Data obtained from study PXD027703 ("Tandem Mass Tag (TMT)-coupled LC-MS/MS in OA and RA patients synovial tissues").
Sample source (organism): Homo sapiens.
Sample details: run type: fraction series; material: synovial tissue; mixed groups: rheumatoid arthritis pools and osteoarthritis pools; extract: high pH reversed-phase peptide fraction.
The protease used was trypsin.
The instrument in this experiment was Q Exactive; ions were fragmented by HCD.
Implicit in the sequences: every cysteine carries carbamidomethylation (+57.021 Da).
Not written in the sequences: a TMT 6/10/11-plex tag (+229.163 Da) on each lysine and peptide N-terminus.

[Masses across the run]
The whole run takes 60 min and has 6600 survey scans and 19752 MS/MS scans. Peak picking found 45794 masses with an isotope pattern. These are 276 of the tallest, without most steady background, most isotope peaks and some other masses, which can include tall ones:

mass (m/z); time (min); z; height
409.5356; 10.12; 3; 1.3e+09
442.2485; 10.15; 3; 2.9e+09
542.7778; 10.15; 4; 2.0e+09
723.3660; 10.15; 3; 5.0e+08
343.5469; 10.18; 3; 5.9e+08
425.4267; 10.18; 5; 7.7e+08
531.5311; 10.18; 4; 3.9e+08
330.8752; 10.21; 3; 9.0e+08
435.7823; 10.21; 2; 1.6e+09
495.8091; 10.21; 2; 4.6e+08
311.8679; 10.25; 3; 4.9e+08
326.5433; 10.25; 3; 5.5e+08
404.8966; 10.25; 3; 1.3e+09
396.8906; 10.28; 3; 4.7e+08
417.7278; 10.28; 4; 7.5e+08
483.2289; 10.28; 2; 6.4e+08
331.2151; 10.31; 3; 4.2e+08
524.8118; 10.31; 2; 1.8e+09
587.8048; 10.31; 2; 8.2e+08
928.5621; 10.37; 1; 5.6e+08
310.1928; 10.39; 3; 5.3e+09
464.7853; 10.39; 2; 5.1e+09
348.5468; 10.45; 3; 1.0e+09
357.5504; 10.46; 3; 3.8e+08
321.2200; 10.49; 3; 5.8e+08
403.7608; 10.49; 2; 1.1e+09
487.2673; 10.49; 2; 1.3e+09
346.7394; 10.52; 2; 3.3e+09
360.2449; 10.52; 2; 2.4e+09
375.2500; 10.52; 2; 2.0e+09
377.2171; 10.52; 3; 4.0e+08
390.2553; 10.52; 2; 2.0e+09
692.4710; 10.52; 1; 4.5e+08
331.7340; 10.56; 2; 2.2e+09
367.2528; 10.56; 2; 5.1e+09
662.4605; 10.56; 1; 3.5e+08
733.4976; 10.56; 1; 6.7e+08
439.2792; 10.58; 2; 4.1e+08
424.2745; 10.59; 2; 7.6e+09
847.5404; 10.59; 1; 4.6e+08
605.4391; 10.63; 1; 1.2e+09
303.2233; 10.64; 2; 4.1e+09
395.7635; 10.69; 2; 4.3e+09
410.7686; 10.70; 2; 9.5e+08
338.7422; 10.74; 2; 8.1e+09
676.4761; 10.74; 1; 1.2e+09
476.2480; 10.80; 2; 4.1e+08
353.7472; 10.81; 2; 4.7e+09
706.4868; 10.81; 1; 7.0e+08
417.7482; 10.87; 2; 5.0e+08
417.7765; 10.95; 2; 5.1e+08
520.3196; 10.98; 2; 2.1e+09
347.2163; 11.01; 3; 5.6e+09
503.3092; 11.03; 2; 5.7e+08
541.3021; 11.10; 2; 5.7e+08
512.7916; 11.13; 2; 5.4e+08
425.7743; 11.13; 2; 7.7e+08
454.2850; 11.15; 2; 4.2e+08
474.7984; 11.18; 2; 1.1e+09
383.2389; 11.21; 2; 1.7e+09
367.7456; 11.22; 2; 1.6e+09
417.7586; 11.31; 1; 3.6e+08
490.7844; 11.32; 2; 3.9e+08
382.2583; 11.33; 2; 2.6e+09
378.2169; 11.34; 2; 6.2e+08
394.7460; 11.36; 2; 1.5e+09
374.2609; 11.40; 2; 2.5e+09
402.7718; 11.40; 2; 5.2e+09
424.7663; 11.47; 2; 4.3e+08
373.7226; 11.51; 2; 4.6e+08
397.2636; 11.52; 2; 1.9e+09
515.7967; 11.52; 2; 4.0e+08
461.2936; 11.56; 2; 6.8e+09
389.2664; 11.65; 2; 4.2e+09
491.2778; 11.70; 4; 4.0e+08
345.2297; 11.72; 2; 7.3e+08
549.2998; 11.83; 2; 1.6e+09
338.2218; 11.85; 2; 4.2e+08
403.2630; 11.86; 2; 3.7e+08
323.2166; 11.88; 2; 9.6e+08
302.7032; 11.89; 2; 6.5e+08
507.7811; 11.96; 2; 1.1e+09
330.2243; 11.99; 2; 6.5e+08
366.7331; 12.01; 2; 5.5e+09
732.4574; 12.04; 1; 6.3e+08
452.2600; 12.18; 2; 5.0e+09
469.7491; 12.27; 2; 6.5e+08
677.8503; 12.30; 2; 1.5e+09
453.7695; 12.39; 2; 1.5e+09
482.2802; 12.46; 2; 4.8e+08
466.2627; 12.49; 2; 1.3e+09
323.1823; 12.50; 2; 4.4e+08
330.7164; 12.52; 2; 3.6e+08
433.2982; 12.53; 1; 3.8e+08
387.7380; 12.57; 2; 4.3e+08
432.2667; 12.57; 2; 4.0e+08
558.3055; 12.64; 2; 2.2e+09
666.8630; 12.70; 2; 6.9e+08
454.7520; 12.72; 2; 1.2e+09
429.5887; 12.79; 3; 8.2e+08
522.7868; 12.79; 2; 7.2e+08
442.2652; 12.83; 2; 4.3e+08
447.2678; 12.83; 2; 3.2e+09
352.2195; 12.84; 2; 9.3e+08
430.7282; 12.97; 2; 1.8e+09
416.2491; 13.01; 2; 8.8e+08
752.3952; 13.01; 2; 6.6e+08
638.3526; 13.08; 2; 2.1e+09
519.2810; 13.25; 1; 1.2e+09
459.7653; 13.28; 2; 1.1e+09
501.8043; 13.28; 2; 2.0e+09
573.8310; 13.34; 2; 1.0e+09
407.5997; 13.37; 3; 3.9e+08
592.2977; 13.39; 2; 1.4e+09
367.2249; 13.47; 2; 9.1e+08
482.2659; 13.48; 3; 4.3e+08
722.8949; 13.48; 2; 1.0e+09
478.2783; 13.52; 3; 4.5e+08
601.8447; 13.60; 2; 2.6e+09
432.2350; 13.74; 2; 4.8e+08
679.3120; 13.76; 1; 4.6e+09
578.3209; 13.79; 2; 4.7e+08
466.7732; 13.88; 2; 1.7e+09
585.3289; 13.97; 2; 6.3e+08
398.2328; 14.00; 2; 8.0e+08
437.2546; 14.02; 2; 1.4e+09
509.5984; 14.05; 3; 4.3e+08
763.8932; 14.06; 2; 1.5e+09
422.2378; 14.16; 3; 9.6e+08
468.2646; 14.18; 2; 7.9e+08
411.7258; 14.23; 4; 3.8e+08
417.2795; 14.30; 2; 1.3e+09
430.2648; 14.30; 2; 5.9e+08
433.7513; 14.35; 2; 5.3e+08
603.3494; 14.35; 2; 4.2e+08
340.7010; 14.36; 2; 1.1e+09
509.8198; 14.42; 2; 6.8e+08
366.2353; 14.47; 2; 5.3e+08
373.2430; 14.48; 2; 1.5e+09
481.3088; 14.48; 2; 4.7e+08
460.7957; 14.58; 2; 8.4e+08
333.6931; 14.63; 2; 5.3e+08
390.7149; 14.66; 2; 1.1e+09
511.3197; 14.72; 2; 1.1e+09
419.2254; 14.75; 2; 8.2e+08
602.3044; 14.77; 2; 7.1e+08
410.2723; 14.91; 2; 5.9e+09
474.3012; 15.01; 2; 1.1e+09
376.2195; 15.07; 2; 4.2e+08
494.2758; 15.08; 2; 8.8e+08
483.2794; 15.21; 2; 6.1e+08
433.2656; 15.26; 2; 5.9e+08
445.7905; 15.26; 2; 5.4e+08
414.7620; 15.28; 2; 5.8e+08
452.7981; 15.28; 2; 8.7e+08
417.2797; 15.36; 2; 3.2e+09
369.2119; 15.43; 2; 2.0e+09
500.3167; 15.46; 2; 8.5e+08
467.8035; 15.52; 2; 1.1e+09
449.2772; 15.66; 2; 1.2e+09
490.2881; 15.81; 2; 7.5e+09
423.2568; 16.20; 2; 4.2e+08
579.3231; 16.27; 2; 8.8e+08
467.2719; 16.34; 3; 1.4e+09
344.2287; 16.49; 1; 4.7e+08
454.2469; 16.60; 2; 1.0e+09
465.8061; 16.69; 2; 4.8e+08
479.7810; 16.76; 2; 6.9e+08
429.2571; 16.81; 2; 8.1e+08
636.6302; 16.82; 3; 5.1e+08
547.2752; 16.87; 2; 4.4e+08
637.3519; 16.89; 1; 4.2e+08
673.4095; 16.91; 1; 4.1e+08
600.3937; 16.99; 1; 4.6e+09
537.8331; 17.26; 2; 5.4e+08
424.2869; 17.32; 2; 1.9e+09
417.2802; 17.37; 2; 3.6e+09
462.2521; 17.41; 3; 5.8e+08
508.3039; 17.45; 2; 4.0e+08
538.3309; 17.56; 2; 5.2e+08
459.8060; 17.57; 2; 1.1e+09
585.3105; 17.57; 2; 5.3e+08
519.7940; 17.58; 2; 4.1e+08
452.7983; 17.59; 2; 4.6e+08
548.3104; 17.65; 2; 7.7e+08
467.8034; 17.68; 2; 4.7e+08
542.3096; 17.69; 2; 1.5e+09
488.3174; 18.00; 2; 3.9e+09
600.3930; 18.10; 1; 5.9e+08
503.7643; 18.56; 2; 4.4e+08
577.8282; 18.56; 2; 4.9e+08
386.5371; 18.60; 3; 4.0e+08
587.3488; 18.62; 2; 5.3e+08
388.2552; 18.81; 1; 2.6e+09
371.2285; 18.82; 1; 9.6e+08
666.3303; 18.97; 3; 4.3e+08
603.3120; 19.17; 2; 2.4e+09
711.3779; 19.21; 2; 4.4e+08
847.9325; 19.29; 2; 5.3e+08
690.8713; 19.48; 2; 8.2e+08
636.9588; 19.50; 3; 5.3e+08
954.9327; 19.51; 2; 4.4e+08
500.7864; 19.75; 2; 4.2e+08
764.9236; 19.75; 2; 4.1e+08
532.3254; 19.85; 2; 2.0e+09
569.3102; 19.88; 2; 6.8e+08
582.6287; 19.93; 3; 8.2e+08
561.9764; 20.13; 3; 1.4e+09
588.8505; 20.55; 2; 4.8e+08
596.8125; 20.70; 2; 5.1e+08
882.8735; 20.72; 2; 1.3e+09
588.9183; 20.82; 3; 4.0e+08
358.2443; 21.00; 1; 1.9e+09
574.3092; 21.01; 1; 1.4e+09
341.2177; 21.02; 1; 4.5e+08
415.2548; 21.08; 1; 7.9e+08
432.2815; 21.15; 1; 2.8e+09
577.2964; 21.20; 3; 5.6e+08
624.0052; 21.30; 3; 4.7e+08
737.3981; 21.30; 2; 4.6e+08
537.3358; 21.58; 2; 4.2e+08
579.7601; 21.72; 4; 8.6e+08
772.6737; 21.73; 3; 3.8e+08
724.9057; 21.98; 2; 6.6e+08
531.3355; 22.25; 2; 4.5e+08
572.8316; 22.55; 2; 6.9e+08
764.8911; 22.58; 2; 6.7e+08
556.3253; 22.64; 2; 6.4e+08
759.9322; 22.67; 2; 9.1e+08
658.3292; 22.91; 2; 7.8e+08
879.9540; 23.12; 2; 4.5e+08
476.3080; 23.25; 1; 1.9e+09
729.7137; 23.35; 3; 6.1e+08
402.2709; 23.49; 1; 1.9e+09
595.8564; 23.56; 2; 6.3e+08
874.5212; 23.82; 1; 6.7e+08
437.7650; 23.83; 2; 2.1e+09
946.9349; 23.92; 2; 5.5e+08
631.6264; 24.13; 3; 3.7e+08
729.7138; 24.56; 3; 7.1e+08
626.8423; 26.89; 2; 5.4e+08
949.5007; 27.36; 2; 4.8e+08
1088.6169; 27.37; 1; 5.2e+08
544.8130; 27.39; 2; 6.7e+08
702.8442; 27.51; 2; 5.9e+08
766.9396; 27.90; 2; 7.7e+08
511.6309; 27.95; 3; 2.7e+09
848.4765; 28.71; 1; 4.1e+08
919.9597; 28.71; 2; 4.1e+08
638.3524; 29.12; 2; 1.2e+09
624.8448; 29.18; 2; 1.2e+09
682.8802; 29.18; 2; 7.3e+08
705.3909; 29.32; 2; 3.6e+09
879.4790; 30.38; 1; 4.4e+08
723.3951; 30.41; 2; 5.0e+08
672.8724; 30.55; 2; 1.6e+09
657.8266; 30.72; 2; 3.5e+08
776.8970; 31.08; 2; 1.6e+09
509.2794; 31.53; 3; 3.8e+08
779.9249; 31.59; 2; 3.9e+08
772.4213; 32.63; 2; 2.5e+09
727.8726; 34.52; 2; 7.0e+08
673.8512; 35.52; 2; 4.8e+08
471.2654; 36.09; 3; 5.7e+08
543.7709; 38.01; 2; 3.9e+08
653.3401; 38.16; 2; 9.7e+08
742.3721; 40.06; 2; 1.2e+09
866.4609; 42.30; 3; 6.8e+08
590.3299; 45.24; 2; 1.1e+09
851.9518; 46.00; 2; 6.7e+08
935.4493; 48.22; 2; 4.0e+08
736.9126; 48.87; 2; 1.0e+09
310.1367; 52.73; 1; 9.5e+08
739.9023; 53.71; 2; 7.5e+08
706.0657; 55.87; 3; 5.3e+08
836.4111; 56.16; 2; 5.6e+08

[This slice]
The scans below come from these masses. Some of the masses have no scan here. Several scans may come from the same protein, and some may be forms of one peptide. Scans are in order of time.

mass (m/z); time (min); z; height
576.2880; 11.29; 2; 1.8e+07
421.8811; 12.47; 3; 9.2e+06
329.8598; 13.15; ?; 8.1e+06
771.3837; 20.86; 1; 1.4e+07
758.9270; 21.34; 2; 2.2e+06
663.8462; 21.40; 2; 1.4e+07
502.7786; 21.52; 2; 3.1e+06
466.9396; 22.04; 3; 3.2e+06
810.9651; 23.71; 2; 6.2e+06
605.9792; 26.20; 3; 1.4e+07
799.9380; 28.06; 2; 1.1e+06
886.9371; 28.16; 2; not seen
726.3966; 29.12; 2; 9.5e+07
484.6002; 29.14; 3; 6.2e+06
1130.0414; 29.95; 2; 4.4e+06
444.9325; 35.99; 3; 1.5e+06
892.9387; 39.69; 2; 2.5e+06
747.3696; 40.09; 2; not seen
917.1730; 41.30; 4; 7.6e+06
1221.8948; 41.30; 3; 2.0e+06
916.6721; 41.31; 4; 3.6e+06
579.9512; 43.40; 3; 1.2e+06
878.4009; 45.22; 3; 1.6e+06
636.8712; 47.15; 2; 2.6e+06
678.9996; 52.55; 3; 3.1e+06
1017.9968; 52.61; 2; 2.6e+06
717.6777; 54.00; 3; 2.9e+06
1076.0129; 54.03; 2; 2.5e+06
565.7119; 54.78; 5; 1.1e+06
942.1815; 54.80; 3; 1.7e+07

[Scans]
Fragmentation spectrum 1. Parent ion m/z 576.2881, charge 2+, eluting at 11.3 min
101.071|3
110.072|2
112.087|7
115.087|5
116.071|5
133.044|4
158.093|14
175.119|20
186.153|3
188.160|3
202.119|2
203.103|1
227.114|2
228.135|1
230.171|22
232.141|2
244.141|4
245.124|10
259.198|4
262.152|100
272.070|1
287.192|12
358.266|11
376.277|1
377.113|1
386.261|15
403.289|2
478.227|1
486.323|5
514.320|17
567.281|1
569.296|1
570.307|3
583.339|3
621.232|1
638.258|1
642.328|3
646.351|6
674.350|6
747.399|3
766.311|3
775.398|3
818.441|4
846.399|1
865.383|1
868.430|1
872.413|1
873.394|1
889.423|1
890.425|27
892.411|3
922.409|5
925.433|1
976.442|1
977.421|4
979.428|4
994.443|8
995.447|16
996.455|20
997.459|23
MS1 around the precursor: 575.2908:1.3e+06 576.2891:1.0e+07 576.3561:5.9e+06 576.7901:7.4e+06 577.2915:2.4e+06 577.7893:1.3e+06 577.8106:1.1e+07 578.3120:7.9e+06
Peak identities: 175.119 [y1]; 262.152 [y2]; 478.227 [y4]; 638.258 [y5]; 766.311 [y6]; 865.383 [y7]; 287.192 [b1]; 386.261 [b2]; 514.320 [b3]; 674.350 [b4]; 775.398 [b5]; 890.425 [b6]; 158.093 [y1-NH3]; 244.141 [y2-H2O]; 245.124 [y2-NH3]; 621.232 [y5-NH3]; 872.413 [b6-H2O]; 873.394 [b6-NH3]; 259.198 [a1]; 358.266 [a2]; 486.323 [a3]; 646.351 [a4]; 747.399 [a5]; 567.281 [p-H2O^2]; 228.135 [int(VQ)]; 377.113 [int(CTD)]; 101.071 [Imm-Q]; 112.087 [Imm-R-NH3]; 133.044 [Imm-C(cam)]; 230.171 [intact tag]
ID: GVQCTDSR - 99%
Source protein: Thrombospondin-4 (THBS4, P35443)

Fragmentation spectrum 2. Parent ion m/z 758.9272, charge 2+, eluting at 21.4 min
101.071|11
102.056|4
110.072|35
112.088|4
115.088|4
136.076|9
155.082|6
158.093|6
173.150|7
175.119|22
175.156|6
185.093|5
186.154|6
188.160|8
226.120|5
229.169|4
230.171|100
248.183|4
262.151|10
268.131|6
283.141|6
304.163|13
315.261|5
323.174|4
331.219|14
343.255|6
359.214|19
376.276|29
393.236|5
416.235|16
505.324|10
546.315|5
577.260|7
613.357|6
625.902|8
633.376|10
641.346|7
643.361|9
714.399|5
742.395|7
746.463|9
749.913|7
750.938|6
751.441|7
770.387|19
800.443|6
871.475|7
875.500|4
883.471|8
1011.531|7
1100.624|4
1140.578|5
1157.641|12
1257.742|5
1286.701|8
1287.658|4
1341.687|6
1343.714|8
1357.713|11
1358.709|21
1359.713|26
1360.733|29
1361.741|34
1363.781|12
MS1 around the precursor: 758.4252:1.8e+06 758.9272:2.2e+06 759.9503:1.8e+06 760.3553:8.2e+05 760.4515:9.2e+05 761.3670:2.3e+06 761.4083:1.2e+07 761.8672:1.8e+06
Peak identities: 376.276 [y1]; 505.324 [y2]; 633.376 [y3]; 746.463 [y4]; 875.500 [y5]; 1100.624 [y7]; 1157.641 [y8]; 359.214 [b1]; 416.235 [b2]; 641.346 [b4]; 770.387 [b5]; 883.471 [b6]; 1011.531 [b7]; 1140.578 [b8]; 331.219 [a1]; 742.395 [a5]; 749.913 [p-NH3^2]; 283.141 [int(GPQ)]; 101.071 [Imm-Q]; 102.056 [Imm-E]; 230.171 [intact tag]
ID: EGPQELQEK with an M+1 precursor - 99%
Source protein: EMILIN-2 (EMILIN2, Q9BXX0)

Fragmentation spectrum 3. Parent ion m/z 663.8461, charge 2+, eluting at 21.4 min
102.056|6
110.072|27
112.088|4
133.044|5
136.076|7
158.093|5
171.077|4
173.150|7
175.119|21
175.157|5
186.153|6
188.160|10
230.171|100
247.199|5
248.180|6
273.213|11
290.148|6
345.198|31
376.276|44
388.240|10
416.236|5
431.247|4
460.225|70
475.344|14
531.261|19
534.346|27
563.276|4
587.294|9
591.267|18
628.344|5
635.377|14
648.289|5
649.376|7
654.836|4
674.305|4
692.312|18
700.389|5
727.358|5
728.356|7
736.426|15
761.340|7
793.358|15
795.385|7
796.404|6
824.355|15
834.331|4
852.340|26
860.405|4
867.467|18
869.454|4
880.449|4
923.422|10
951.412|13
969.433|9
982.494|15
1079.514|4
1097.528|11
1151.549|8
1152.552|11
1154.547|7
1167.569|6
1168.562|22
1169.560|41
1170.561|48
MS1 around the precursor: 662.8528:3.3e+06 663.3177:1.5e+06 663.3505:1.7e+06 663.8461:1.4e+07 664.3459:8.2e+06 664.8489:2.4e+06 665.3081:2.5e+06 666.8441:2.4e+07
Peak identities: 376.276 [y1]; 475.344 [y2]; 635.377 [y3]; 736.426 [y4]; 867.467 [y5]; 982.494 [y6]; 345.198 [b1]; 460.225 [b2]; 591.267 [b3]; 692.312 [b4]; 852.340 [b5]; 951.412 [b6]; 674.305 [b4-H2O]; 834.331 [b5-H2O]; 563.276 [a3]; 824.355 [a5]; 923.422 [a6]; 654.836 [p-H2O^2]; 133.044 [Imm-C(cam)]; 230.171 [intact tag]
ID: DDMTCVK - 99%
Source protein: 4-trimethylaminobutyraldehyde dehydrogenase (ALDH9A1, P49189)

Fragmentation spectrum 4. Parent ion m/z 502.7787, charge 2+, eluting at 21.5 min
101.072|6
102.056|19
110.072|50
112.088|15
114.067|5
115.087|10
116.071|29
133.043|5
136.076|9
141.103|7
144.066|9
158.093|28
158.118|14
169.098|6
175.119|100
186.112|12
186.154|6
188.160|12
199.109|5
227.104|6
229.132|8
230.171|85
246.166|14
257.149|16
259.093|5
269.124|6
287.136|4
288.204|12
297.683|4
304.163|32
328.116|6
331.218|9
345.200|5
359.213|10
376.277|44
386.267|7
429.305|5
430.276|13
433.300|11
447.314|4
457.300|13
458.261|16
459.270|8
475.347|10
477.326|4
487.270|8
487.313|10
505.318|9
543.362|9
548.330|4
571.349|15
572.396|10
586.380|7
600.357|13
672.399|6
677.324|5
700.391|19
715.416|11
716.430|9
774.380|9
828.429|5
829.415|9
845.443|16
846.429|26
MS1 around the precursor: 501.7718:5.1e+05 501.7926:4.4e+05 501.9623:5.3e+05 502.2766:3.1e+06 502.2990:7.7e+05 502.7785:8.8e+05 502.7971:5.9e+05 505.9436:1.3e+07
Peak identities: none
ID: unassigned

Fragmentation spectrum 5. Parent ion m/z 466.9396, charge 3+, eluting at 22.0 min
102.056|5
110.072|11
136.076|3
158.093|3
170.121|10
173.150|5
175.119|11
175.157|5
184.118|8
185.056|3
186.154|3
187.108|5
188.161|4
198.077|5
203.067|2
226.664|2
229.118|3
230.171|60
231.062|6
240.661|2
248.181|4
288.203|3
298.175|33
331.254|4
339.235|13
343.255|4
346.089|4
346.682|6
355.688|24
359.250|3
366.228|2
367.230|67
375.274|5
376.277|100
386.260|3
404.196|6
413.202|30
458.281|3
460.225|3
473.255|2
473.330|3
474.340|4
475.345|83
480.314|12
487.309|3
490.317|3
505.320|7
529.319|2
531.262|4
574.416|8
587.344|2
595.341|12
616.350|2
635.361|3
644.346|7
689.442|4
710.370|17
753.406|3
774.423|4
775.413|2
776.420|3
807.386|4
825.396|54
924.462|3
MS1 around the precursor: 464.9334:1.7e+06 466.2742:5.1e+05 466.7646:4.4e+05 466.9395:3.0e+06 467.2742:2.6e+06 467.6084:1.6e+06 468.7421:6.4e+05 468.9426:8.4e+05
Peak identities: 376.277 [y1]; 475.345 [y2]; 574.416 [y3]; 689.442 [y4]; 367.230 [b1]; 184.118 [b1^2]; 480.314 [b2]; 240.661 [b2^2]; 595.341 [b3]; 298.175 [b3^2]; 710.370 [b4]; 355.688 [b4^2]; 825.396 [b5]; 413.202 [b5^2]; 924.462 [b6]; 359.250 [y1-NH3]; 346.682 [b4-H2O^2]; 807.386 [b5-H2O]; 404.196 [b5-H2O^2]; 339.235 [a1]; 203.067 [int(N(deam)D-CO)]; 229.118 [int(LN(deam))]; 231.062 [int(N(deam)D)]; 346.089 [int(N(deam)DD)]; 110.072 [Imm-H]; 230.171 [intact tag]
ID: HLN(deam)DDVVK - 99%
Source protein: Caveolin-1 (CAV1, Q03135)

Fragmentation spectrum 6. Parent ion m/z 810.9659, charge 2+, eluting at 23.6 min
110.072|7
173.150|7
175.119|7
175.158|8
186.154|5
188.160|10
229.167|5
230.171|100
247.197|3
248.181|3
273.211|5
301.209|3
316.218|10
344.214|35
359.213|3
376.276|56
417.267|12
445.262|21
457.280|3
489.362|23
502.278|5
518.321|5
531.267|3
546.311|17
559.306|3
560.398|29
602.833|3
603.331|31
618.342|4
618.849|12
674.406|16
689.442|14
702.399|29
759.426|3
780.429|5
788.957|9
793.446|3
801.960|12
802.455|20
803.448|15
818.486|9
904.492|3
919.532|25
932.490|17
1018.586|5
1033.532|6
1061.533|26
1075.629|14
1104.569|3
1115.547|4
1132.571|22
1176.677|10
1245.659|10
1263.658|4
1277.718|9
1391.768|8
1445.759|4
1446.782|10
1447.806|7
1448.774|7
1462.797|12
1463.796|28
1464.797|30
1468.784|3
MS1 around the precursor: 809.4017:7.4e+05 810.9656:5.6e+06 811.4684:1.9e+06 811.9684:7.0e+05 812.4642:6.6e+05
Peak identities: 376.276 [y1]; 489.362 [y2]; 560.398 [y3]; 689.442 [y4]; 818.486 [y5]; 919.532 [y6]; 1075.629 [y8]; 1176.677 [y9]; 1277.718 [y10]; 344.214 [b1]; 445.262 [b2]; 546.311 [b3]; 603.331 [b4]; 702.399 [b5]; 803.448 [b6]; 932.490 [b7]; 1061.533 [b8]; 1132.571 [b9]; 1245.659 [b10]; 1115.547 [b9-NH3]; 316.218 [a1]; 417.267 [a2]; 674.406 [a5]; 904.492 [a7]; 1033.532 [a8]; 1104.569 [a9]; 801.960 [p-H2O^2]; 802.455 [p-NH3^2]; 230.171 [intact tag]
ID: NTTGVTEEALK - 99%
Source protein: Spectrin alpha chain, non-erythrocytic 1 (SPTAN1, Q13813)

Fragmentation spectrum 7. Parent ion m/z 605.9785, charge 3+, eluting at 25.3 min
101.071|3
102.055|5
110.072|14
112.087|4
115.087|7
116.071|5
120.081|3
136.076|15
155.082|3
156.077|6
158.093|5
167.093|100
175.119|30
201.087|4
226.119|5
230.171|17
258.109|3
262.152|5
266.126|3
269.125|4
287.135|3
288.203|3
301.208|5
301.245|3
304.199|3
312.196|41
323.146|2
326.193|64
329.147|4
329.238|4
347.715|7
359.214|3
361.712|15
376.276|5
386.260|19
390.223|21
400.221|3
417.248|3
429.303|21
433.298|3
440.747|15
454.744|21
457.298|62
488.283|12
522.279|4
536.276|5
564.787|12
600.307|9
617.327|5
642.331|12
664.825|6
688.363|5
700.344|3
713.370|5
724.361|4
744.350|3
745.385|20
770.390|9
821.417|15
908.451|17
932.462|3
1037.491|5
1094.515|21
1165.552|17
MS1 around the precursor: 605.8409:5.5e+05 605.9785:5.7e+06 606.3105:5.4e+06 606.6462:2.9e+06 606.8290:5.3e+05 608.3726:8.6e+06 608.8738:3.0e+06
Peak identities: 175.119 [y1]; 288.203 [y2]; 417.248 [y3]; 724.361 [y6]; 821.417 [y7]; 301.208 [b1]; 642.331 [b4]; 713.370 [b5]; 770.390 [b6]; 158.093 [y1-NH3]; 400.221 [y3-NH3]; 101.071 [Imm-Q]; 102.055 [Imm-E]; 112.087 [Imm-R-NH3]; 136.076 [Imm-Y]; 230.171 [intact tag]
ID: APEDAGPQPGSYEIR - 90%
Source protein: Heme-binding protein 2 (HEBP2, Q9Y5Z4)

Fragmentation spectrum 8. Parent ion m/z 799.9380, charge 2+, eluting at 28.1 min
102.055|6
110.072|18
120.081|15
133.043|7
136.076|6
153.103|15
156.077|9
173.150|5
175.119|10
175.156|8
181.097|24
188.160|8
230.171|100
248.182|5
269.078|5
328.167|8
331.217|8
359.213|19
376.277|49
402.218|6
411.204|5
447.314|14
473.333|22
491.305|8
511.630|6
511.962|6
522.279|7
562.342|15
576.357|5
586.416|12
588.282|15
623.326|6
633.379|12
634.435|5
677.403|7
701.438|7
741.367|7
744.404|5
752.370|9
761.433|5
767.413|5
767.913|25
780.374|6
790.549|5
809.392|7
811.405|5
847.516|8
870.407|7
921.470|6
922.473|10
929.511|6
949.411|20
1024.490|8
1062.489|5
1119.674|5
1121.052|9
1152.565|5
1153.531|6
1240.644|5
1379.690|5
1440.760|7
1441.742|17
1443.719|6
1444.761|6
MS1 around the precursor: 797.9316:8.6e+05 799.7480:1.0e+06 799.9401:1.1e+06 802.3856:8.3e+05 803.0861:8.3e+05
Peak identities: 376.277 [y1]; 447.314 [y2]; 576.357 [y3]; 677.403 [y4]; 847.516 [y6]; 359.213 [b1]; 522.279 [b2]; 623.326 [b3]; 752.370 [b4]; 809.392 [b5]; 922.473 [b6]; 1152.565 [b8]; 331.217 [a1]; 102.055 [Imm-E]; 136.076 [Imm-Y]; 230.171 [intact tag]
ID: EYTEGLTEAK - 99%
Source protein: Pro-interleukin-16 (IL16, Q14005)

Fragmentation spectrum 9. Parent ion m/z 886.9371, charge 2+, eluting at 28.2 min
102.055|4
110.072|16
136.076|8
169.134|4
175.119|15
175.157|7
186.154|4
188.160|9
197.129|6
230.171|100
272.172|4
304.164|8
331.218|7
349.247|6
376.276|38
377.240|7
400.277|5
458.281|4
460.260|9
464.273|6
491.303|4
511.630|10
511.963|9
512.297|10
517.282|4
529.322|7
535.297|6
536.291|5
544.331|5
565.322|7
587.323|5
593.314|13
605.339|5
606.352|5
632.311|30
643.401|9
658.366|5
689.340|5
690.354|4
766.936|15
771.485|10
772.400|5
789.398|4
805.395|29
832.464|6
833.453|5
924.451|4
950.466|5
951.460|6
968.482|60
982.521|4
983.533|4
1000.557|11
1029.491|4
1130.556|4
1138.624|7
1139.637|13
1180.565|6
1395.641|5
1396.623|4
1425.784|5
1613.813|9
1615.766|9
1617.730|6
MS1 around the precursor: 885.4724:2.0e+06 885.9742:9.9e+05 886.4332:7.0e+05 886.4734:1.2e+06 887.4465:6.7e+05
Peak identities: 175.119 [y1]; 304.164 [y2]; 968.482 [y8]; 1180.565 [y10]; 1396.623 [y12]; 377.240 [b1]; 464.273 [b2]; 593.314 [b3]; 805.395 [b5]; 950.466 [y8-H2O]; 951.460 [y8-NH3]; 349.247 [a1]; 565.322 [a3]; 102.055 [Imm-E]; 110.072 [Imm-H]; 230.171 [intact tag]
ID: FSEPDPSHTLEER - 99%
Source protein: SPARC-related modular calcium-binding protein 1 (SMOC1, Q9H4F8)

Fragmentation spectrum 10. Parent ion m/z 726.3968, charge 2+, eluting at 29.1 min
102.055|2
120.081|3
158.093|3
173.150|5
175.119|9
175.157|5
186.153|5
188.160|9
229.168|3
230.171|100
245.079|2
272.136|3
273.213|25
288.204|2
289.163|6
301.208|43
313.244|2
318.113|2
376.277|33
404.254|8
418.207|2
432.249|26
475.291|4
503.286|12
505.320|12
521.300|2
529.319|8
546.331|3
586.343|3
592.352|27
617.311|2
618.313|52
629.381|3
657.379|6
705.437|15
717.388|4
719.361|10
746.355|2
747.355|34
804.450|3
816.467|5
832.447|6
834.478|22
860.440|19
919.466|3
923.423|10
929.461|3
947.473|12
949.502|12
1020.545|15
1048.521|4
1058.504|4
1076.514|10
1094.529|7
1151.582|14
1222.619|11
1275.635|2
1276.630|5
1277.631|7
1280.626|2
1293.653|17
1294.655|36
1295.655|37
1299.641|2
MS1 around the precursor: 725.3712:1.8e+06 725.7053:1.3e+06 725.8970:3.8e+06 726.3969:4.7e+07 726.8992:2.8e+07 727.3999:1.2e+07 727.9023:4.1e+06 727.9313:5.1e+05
Peak identities: 376.277 [y1]; 505.320 [y2]; 592.352 [y3]; 705.437 [y4]; 834.478 [y5]; 949.502 [y6]; 1020.545 [y7]; 1151.582 [y8]; 301.208 [b1]; 432.249 [b2]; 503.286 [b3]; 618.313 [b4]; 747.355 [b5]; 860.440 [b6]; 947.473 [b7]; 1076.514 [b8]; 816.467 [y5-H2O]; 929.461 [b7-H2O]; 1058.504 [b8-H2O]; 273.213 [a1]; 404.254 [a2]; 475.291 [a3]; 719.361 [a5]; 832.447 [a6]; 1048.521 [a8]; 717.388 [p-H2O^2]; 245.079 [int(DE)]; 318.113 [int(MAD)]; 102.055 [Imm-E]; 230.171 [intact tag]
ID: AMADELSEK - 99%
Source protein: Caveolin-1 (CAV1, Q03135)

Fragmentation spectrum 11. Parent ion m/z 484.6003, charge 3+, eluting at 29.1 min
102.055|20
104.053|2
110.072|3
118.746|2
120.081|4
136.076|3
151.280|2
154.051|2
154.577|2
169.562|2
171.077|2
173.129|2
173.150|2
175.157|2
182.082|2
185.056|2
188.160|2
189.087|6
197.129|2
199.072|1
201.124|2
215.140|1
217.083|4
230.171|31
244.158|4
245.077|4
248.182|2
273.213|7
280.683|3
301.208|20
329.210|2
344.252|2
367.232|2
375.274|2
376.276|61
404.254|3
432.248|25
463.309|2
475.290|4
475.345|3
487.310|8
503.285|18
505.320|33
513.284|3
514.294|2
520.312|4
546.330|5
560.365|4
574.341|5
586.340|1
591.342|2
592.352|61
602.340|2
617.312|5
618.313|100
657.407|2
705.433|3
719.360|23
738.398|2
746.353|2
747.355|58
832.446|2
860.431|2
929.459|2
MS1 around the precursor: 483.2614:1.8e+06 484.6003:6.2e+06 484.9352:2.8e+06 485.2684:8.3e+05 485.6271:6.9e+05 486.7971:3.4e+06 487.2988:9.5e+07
The same neutral mass as scan 10, at another charge and at about the same time. Shared peaks include that scan's b2, b3, b4, b5, y1, y2, y3 and y4.
Peak identities: 376.276 [y1]; 505.320 [y2]; 592.352 [y3]; 705.433 [y4]; 301.208 [b1]; 432.248 [b2]; 503.285 [b3]; 618.313 [b4]; 747.355 [b5]; 487.310 [y2-H2O]; 244.158 [y2-H2O^2]; 574.341 [y3-H2O]; 929.459 [b7-H2O]; 273.213 [a1]; 404.254 [a2]; 475.290 [a3]; 719.360 [a5]; 173.129 [int(LS-CO)]; 189.087 [int(SE-CO)]; 199.072 [int(SE-H2O)]; 201.124 [int(LS)]; 217.083 [int(SE)]; 245.077 [int(DE)]; 102.055 [Imm-E]; 104.053 [Imm-M]; 230.171 [intact tag]
ID: AMADELSEK - 99%
Source protein: Caveolin-1 (CAV1, Q03135)

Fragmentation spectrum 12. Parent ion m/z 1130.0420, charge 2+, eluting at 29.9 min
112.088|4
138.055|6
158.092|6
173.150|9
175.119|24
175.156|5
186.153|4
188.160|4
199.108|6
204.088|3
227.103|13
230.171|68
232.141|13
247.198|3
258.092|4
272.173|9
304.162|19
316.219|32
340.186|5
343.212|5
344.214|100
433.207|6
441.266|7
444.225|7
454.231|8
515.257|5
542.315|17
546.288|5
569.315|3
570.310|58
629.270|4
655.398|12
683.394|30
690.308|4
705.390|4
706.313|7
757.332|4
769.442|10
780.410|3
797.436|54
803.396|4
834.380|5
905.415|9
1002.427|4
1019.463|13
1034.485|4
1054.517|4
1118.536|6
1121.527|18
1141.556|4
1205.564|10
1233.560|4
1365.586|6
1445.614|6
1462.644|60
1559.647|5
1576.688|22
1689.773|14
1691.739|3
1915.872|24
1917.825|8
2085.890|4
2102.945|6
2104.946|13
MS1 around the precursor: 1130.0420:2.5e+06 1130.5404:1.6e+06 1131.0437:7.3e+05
Peak identities: 175.119 [y1]; 304.162 [y2]; 433.207 [y3]; 546.288 [y4]; 706.313 [y5]; 834.380 [y6]; 905.415 [y7]; 1019.463 [y8]; 1118.536 [y9]; 1205.564 [y10]; 1365.586 [y11]; 1462.644 [y12]; 1576.688 [y13]; 1689.773 [y14]; 1915.872 [y16]; 344.214 [b1]; 441.266 [b2]; 570.310 [b3]; 683.394 [b4]; 797.436 [b5]; 1054.517 [b7]; 1141.556 [b8]; 158.092 [y1-NH3]; 1002.427 [y8-NH3]; 1445.614 [y12-NH3]; 1559.647 [y13-NH3]; 780.410 [b5-NH3]; 316.219 [a1]; 542.315 [a3]; 655.398 [a4]; 769.442 [a5]; 1121.527 [p-NH3^2]; 199.108 [int(PE-CO)]; 227.103 [int(PE)]; 258.092 [int(PC)]; 340.186 [int(PEL)]; 454.231 [int(PELN)]; 629.270 [int(PCSVNA)]; 112.088 [Imm-R-NH3]; 230.171 [intact tag]
ID: NPELNPCSVNAQCIEER - 99%
Source protein: Thrombospondin-4 (THBS4, P35443)

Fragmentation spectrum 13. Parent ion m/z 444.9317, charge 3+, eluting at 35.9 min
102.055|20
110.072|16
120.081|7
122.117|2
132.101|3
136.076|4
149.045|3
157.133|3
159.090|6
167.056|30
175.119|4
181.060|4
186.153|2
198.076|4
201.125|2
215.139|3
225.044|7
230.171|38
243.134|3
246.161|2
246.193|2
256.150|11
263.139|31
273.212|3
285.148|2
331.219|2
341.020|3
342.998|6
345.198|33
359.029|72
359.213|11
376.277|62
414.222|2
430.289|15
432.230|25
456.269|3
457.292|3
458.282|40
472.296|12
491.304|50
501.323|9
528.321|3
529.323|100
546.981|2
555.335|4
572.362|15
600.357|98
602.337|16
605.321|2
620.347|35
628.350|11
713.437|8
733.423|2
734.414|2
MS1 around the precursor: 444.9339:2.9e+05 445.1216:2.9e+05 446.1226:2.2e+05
Peak identities: 376.277 [y1]; 491.304 [y2]; 620.347 [y3]; 345.198 [b1]; 458.282 [b2]; 529.323 [b3]; 600.357 [b4]; 713.437 [b5]; 602.337 [y3-H2O]; 430.289 [a2]; 501.323 [a3]; 572.362 [a4]; 215.139 [int(LE-CO)]; 243.134 [int(LE)]; 102.055 [Imm-E]; 230.171 [intact tag]
ID: DLAALEDK - 99%
Source protein: Spectrin alpha chain, non-erythrocytic 1 (SPTAN1, Q13813)

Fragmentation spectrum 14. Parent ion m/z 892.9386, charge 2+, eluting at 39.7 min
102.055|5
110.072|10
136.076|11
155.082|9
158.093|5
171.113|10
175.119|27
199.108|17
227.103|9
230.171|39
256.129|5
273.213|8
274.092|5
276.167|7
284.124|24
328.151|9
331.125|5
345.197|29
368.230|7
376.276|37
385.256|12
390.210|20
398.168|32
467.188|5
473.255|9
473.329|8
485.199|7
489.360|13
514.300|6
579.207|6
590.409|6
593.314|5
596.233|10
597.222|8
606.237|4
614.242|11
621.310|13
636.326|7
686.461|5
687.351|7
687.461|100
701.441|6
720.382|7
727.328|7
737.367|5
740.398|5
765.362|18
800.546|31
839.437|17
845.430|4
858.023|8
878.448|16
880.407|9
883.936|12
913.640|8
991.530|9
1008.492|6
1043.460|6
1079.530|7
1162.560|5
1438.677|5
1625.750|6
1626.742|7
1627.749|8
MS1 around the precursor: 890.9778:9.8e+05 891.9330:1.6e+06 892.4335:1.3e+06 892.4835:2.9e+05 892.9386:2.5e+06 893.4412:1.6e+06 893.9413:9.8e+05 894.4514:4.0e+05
Peak identities: 175.119 [y1]; 385.256 [y3]; 514.300 [y4]; 740.398 [y6]; 1162.560 [y9]; 1438.677 [y11]; 345.197 [b1]; 621.310 [b3]; 720.382 [b4]; 880.407 [b5]; 1043.460 [b6]; 158.093 [y1-NH3]; 368.230 [y3-NH3]; 593.314 [a3]; 102.055 [Imm-E]; 136.076 [Imm-Y]; 230.171 [intact tag]
ID: DFEVCYPEEPLR with an M+2 precursor - 99%
Source protein: Inactive ubiquitin thioesterase OTULINL (OTULINL, Q9NUU6)

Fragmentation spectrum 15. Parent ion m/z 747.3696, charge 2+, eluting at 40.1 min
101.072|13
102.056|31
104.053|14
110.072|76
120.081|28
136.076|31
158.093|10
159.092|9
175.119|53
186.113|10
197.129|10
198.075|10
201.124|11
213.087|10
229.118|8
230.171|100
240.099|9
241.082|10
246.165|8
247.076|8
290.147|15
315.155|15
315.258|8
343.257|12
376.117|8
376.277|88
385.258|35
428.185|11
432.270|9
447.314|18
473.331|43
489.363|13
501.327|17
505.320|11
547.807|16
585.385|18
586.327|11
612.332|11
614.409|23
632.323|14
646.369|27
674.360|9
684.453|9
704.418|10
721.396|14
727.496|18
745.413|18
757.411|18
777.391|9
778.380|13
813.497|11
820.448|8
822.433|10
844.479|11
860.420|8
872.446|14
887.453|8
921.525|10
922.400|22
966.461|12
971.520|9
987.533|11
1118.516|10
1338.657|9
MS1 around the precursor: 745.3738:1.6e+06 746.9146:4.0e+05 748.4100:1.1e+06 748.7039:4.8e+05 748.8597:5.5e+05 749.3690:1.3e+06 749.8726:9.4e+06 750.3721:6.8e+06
Peak identities: none
ID: unknown

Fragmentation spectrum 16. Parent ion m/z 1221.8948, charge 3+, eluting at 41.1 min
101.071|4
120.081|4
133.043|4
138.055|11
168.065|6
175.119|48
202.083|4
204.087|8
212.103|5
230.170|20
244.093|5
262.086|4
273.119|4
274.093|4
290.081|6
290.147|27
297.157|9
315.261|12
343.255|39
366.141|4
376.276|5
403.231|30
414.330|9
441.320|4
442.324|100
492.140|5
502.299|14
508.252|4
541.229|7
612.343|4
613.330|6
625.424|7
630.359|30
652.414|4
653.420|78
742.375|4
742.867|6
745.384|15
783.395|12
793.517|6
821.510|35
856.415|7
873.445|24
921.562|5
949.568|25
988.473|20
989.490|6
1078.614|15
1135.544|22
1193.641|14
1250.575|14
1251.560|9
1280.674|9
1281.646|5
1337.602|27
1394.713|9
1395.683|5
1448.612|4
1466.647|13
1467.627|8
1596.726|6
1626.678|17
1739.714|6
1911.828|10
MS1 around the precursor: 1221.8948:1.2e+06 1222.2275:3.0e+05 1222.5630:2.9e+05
Peak identities: 175.119 [y1]; 290.147 [y2]; 403.231 [y3]; 502.299 [y4]; 630.359 [y5]; 745.384 [y6]; 873.445 [y7]; 988.473 [y8]; 1135.544 [y9]; 1250.575 [y10]; 1337.602 [y11]; 1466.647 [y12]; 1626.678 [y13]; 343.255 [b1]; 442.324 [b2]; 653.420 [b4]; 821.510 [b6]; 949.568 [b7]; 1078.614 [b8]; 1193.641 [b9]; 1280.674 [b10]; 1394.713 [b11]; 273.119 [y2-NH3]; 612.343 [y5-H2O]; 613.330 [y5-NH3]; 856.415 [y7-NH3]; 315.261 [a1]; 414.330 [a2]; 625.424 [a4]; 793.517 [a6]; 202.083 [int(SN)]; 212.103 [int(PN)]; 244.093 [int(DQ)]; 262.086 [int(CE-CO)]; 290.081 [int(CE)]; 297.157 [int(PAQ)]; 492.140 [int(CESD)]; 508.252 [int(PNPAQ)]; 541.229 [int(PAQED)]; 101.071 [Imm-Q]; 120.081 [Imm-F]; 133.043 [Imm-C(cam)]; 230.170 [intact tag]
ID: LVPNPAQEDSNSDGVGDICESDFDQDQVIDR - 99%
Source protein: Thrombospondin-4 (THBS4, P35443)

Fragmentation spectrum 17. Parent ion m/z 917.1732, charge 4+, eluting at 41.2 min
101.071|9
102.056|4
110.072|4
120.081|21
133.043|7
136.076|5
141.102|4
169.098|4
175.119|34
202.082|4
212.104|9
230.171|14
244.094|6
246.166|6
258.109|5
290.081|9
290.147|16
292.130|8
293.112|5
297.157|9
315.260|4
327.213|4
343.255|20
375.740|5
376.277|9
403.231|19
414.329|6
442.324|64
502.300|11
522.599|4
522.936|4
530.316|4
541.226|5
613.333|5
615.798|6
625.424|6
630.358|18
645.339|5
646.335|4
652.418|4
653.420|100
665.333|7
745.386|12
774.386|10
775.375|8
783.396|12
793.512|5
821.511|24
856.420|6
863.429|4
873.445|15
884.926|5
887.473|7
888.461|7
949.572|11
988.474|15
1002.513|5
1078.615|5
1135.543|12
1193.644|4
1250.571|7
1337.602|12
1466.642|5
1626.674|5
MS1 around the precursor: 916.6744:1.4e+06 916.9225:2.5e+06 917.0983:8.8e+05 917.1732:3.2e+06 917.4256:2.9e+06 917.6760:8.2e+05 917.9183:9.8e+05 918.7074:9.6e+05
Peak identities: 175.119 [y1]; 290.147 [y2]; 403.231 [y3]; 502.300 [y4]; 630.358 [y5]; 745.386 [y6]; 873.445 [y7]; 988.474 [y8]; 1135.543 [y9]; 1250.571 [y10]; 1337.602 [y11]; 1466.642 [y12]; 1626.674 [y13]; 343.255 [b1]; 442.324 [b2]; 653.420 [b4]; 821.511 [b6]; 949.572 [b7]; 1078.615 [b8]; 1193.644 [b9]; 613.333 [y5-NH3]; 856.420 [y7-NH3]; 315.260 [a1]; 414.329 [a2]; 625.424 [a4]; 793.512 [a6]; 141.102 [int(PA-CO)]; 169.098 [int(PA)]; 202.082 [int(SN)]; 212.104 [int(PN)]; 244.094 [int(DQ)]; 258.109 [int(QE)]; 290.081 [int(CE)]; 297.157 [int(PAQ)]; 541.226 [int(PAQED)]; 101.071 [Imm-Q]; 102.056 [Imm-E]; 120.081 [Imm-F]; 133.043 [Imm-C(cam)]; 230.171 [intact tag]
ID: LVPNPAQEDSNSDGVGDICESDFDQDQVIDR with an M+2 precursor - 95%
Source protein: Thrombospondin-4 (THBS4, P35443)

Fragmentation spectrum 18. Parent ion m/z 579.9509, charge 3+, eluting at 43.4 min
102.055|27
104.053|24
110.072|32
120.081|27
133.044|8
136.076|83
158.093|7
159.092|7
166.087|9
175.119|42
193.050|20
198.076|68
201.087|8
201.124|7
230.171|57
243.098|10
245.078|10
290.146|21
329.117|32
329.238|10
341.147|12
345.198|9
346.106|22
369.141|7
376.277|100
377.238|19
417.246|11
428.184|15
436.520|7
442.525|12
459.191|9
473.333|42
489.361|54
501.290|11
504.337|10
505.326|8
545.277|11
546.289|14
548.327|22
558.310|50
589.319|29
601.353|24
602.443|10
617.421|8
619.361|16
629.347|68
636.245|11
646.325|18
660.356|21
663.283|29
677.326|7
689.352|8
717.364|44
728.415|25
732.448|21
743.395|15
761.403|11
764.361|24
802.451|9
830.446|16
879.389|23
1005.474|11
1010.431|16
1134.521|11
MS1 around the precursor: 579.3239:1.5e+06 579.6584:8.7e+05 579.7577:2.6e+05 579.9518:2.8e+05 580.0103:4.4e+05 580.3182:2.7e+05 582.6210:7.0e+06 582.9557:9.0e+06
Peak identities: 175.119 [y1]; 417.246 [y3]; 546.289 [y4]; 677.326 [y5]; 764.361 [y6]; 879.389 [y7]; 1010.431 [y8]; 345.198 [b1]; 501.290 [b3]; 558.310 [b4]; 629.347 [b5]; 728.415 [b6]; 158.093 [y1-NH3]; 601.353 [a5]; 102.055 [Imm-E]; 104.053 [Imm-M]; 230.171 [intact tag]
ID: DGVGAVMDSMELER - 99%
Source protein: Elongation factor G, mitochondrial (GFM1, Q96RP9)
Probably co-isolated: FPDATEDELLK (3+), giving 376.277 [y1]; 489.361 [y2]; 589.319 [b3]; 602.443 [y3]; 660.356 [b4]; 761.403 [b5]; 1005.474 [b7]; 1134.521 [b8]

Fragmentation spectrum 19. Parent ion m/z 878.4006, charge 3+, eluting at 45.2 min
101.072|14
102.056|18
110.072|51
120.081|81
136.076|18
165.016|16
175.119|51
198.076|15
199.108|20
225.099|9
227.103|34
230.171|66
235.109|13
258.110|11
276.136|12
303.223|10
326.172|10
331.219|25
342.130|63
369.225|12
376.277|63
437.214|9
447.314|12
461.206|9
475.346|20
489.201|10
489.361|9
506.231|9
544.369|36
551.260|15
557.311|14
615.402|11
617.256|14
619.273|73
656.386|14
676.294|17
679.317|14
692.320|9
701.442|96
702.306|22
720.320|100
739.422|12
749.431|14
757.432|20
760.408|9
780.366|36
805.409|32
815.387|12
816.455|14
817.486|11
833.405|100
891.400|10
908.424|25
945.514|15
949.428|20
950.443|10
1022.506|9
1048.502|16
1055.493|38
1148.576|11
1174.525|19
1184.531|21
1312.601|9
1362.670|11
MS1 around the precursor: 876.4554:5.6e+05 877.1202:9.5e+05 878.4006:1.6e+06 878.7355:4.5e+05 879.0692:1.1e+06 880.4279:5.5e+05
Peak identities: 175.119 [y1]; 437.214 [y3]; 551.260 [y4]; 276.136 [y4^2]; 679.317 [y5]; 780.366 [y6]; 908.424 [y7]; 1055.493 [y8]; 1184.531 [y9]; 1312.601 [y10]; 619.273 [b3]; 720.320 [b4]; 833.405 [b5]; 1174.525 [b8]; 891.400 [y7-NH3]; 702.306 [b4-H2O]; 815.387 [b5-H2O]; 805.409 [a5]; 199.108 [int(PE-CO)]; 227.103 [int(PE)]; 258.110 [int(QE)]; 342.130 [int(PED)]; 489.201 [int(PEDF)]; 617.256 [int(PEDFQ)]; 101.072 [Imm-Q]; 102.056 [Imm-E]; 120.081 [Imm-F]; 230.171 [intact tag]
ID: CNDTIPEDFQEFQTQNFDR - 99%
Source protein: Thrombospondin-4 (THBS4, P35443)

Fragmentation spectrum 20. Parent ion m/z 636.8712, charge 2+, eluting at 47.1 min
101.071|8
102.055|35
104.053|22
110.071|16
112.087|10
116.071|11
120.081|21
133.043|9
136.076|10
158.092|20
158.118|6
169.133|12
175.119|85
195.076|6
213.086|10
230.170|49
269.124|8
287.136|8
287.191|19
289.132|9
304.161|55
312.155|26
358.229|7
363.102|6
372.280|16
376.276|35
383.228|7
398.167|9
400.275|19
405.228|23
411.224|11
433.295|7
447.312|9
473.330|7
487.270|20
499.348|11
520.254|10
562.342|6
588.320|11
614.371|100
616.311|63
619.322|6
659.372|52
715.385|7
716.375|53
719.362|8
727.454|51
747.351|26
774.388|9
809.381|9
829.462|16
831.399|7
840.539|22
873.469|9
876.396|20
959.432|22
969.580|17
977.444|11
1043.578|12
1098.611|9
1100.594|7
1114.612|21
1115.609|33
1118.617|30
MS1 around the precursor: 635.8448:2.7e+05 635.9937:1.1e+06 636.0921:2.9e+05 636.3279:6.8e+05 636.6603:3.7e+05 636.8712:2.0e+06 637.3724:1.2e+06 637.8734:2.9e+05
Peak identities: 175.119 [y1]; 304.161 [y2]; 659.372 [y5]; 873.469 [y7]; 287.191 [b1]; 400.275 [b2]; 499.348 [b3]; 614.371 [b4]; 727.454 [b5]; 840.539 [b6]; 969.580 [b7]; 158.092 [y1-NH3]; 287.136 [y2-NH3]; 372.280 [a2]; 102.055 [Imm-E]; 112.087 [Imm-R-NH3]; 230.170 [intact tag]
ID: GIVDLIEER - 99%
Source protein: Elongation factor G, mitochondrial (GFM1, Q96RP9)

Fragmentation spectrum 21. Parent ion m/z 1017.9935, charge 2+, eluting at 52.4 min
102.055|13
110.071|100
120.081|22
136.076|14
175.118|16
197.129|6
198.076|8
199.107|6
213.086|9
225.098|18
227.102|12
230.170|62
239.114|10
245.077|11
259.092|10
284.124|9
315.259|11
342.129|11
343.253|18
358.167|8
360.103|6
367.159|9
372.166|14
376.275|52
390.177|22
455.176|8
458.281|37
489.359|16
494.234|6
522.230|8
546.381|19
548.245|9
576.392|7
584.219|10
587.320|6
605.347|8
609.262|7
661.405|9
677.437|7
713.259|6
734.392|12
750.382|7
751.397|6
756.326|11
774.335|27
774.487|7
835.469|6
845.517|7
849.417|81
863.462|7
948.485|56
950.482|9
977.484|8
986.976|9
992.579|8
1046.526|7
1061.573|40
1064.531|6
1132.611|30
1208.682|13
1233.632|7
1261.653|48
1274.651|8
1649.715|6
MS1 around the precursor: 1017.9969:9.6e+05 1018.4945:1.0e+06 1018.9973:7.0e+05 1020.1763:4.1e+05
Peak identities: 390.177 [y3]; 548.245 [y5]; 774.335 [y7]; 343.253 [b1]; 458.281 [b2]; 605.347 [b3]; 734.392 [b4]; 849.417 [b5]; 948.485 [b6]; 1061.573 [b7]; 1132.611 [b8]; 1261.653 [b9]; 372.166 [y3-H2O]; 756.326 [y7-H2O]; 315.259 [a1]; 199.107 [int(EP-CO)]; 225.098 [int(HS)]; 227.102 [int(EP)]; 239.114 [int(TH)]; 245.077 [int(ED)]; 284.124 [int(PEG)]; 522.230 [int(PEGTH)]; 609.262 [int(PEGTHS)]; 102.055 [Imm-E]; 110.071 [Imm-H]; 120.081 [Imm-F]; 230.170 [intact tag]
ID: IDFEDVIAEPEGTHSF - 99%
Source protein: Caveolin-1 (CAV1, Q03135)

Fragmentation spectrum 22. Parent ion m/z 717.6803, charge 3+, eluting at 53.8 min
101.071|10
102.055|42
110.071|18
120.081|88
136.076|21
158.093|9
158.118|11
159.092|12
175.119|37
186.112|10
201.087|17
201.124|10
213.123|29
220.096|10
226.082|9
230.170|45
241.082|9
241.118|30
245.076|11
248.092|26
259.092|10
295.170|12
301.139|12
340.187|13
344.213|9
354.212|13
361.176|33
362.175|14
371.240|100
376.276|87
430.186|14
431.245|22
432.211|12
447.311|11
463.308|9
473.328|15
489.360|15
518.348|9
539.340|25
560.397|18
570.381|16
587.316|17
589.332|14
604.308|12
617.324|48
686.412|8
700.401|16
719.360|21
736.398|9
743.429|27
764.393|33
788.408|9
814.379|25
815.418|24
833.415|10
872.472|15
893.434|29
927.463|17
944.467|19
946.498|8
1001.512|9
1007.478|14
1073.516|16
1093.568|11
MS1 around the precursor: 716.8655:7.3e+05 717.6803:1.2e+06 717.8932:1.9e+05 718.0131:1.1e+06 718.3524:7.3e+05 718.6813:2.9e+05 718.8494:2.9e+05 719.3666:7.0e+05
Peak identities: 175.119 [y1]; 371.240 [y3]; 587.316 [y5]; 700.401 [y6]; 815.418 [y7]; 944.467 [y8]; 1073.516 [y9]; 344.213 [b1]; 431.245 [b2]; 617.324 [b3]; 764.393 [b4]; 893.434 [b5]; 1007.478 [b6]; 158.093 [y1-NH3]; 354.212 [y3-NH3]; 589.332 [a3]; 736.398 [a4]; 102.055 [Imm-E]; 120.081 [Imm-F]; 159.092 [Imm-W]; 230.170 [intact tag]
ID: NSWFENAEEDLTDPVR - 99%
Source protein: Spectrin alpha chain, non-erythrocytic 1 (SPTAN1, Q13813)

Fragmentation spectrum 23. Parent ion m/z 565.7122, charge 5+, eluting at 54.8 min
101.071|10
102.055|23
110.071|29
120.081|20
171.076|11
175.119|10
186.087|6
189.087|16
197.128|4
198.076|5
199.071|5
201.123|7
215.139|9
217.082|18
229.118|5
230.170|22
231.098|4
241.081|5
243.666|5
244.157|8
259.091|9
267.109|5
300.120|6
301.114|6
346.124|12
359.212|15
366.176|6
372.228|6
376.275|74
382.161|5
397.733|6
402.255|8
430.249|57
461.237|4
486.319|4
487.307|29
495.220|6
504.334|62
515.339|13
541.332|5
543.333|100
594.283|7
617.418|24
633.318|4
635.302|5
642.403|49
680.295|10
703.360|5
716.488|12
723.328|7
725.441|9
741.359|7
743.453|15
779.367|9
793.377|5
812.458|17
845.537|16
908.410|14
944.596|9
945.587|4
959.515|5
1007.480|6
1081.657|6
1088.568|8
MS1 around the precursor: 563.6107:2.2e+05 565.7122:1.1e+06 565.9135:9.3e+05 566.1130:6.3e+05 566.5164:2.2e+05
Peak identities: 376.275 [y1]; 504.334 [y2]; 617.418 [y3]; 716.488 [y4]; 845.537 [y5]; 944.596 [y6]; 1081.657 [y7]; 541.332 [y7^2]; 359.212 [b1]; 430.249 [b2]; 543.333 [b3]; 642.403 [b4]; 743.453 [b5]; 1088.568 [b8]; 487.307 [y2-NH3]; 244.157 [y2-NH3^2]; 725.441 [b5-H2O]; 402.255 [a2]; 515.339 [a3]; 171.076 [int(TS-H2O)]; 186.087 [int(GQ)]; 189.087 [int(TS)]; 199.071 [int(SE-H2O)]; 201.123 [int(VT)]; 217.082 [int(SE)]; 229.118 [int(DL)]; 231.098 [int(EE-CO)]; 241.081 [int(EE-H2O)]; 259.091 [int(EE)]; 267.109 [int(EH)]; 301.114 [int(GQD)]; 346.124 [int(SEE)]; 366.176 [int(EHV)]; 495.220 [int(DLEH)]; 101.071 [Imm-Q]; 102.055 [Imm-E]; 110.071 [Imm-H]; 230.170 [intact tag]
ID: EAIVTSEELGQDLEHVEVLQK - 99%
Source protein: Spectrin alpha chain, non-erythrocytic 1 (SPTAN1, Q13813)

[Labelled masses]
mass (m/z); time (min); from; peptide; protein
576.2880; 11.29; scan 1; GVQCTDSR; THBS4
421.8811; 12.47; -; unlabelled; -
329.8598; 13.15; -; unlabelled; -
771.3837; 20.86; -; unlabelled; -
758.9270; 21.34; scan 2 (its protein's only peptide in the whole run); EGPQELQEK with an M+1 precursor; EMILIN2 (rests on one peptide)
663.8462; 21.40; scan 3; DDMTCVK; ALDH9A1
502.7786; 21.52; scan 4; unlabelled; -
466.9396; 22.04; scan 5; HLN(deam)DDVVK; CAV1
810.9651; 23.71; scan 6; NTTGVTEEALK; SPTAN1
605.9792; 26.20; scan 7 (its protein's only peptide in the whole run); APEDAGPQPGSYEIR; HEBP2 (rests on one peptide)
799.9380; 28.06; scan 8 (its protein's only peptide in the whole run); EYTEGLTEAK; IL16 (rests on one peptide)
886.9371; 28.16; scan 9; FSEPDPSHTLEER; SMOC1
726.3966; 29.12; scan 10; AMADELSEK; CAV1
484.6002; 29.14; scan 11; AMADELSEK; CAV1
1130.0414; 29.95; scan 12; NPELNPCSVNAQCIEER; THBS4
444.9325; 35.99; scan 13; DLAALEDK; SPTAN1
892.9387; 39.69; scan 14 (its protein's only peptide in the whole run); DFEVCYPEEPLR with an M+2 precursor; OTULINL (rests on one peptide)
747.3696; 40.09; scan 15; unlabelled; -
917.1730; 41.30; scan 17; LVPNPAQEDSNSDGVGDICESDFDQDQVIDR with an M+2 precursor; THBS4
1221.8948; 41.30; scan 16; LVPNPAQEDSNSDGVGDICESDFDQDQVIDR; THBS4
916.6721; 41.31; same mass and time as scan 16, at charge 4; LVPNPAQEDSNSDGVGDICESDFDQDQVIDR; THBS4
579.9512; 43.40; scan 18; DGVGAVMDSMELER; GFM1
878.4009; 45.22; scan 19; CNDTIPEDFQEFQTQNFDR; THBS4
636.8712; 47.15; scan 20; GIVDLIEER; GFM1
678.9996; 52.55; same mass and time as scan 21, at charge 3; IDFEDVIAEPEGTHSF; CAV1
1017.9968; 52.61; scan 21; IDFEDVIAEPEGTHSF; CAV1
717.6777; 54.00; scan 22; NSWFENAEEDLTDPVR; SPTAN1
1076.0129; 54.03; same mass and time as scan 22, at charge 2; NSWFENAEEDLTDPVR; SPTAN1
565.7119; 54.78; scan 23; EAIVTSEELGQDLEHVEVLQK; SPTAN1
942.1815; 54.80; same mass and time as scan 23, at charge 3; EAIVTSEELGQDLEHVEVLQK; SPTAN1

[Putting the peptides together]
- Scans 1, 12, 16, 17 and 19: 4 peptides of Thrombospondin-4 (THBS4, P35443). These scans cover residues 298-305, 426-442, 685-715 and 940-958 of its 961 residues.
- Scans 5, 10, 11 and 21: 3 peptides of Caveolin-1 (CAV1, Q03135). These scans cover residues 31-39 and 58-81 of its 178 residues.
- Scans 6, 13, 22 and 23: 4 peptides of Spectrin alpha chain, non-erythrocytic 1 (SPTAN1, Q13813). These scans cover residues 169-189, 303-310, 2104-2119 and 2316-2326 of its 2472 residues.
- Scans 18 and 20: 2 peptides of Elongation factor G, mitochondrial (GFM1, Q96RP9). These scans cover residues 83-96 and 213-221 of its 751 residues.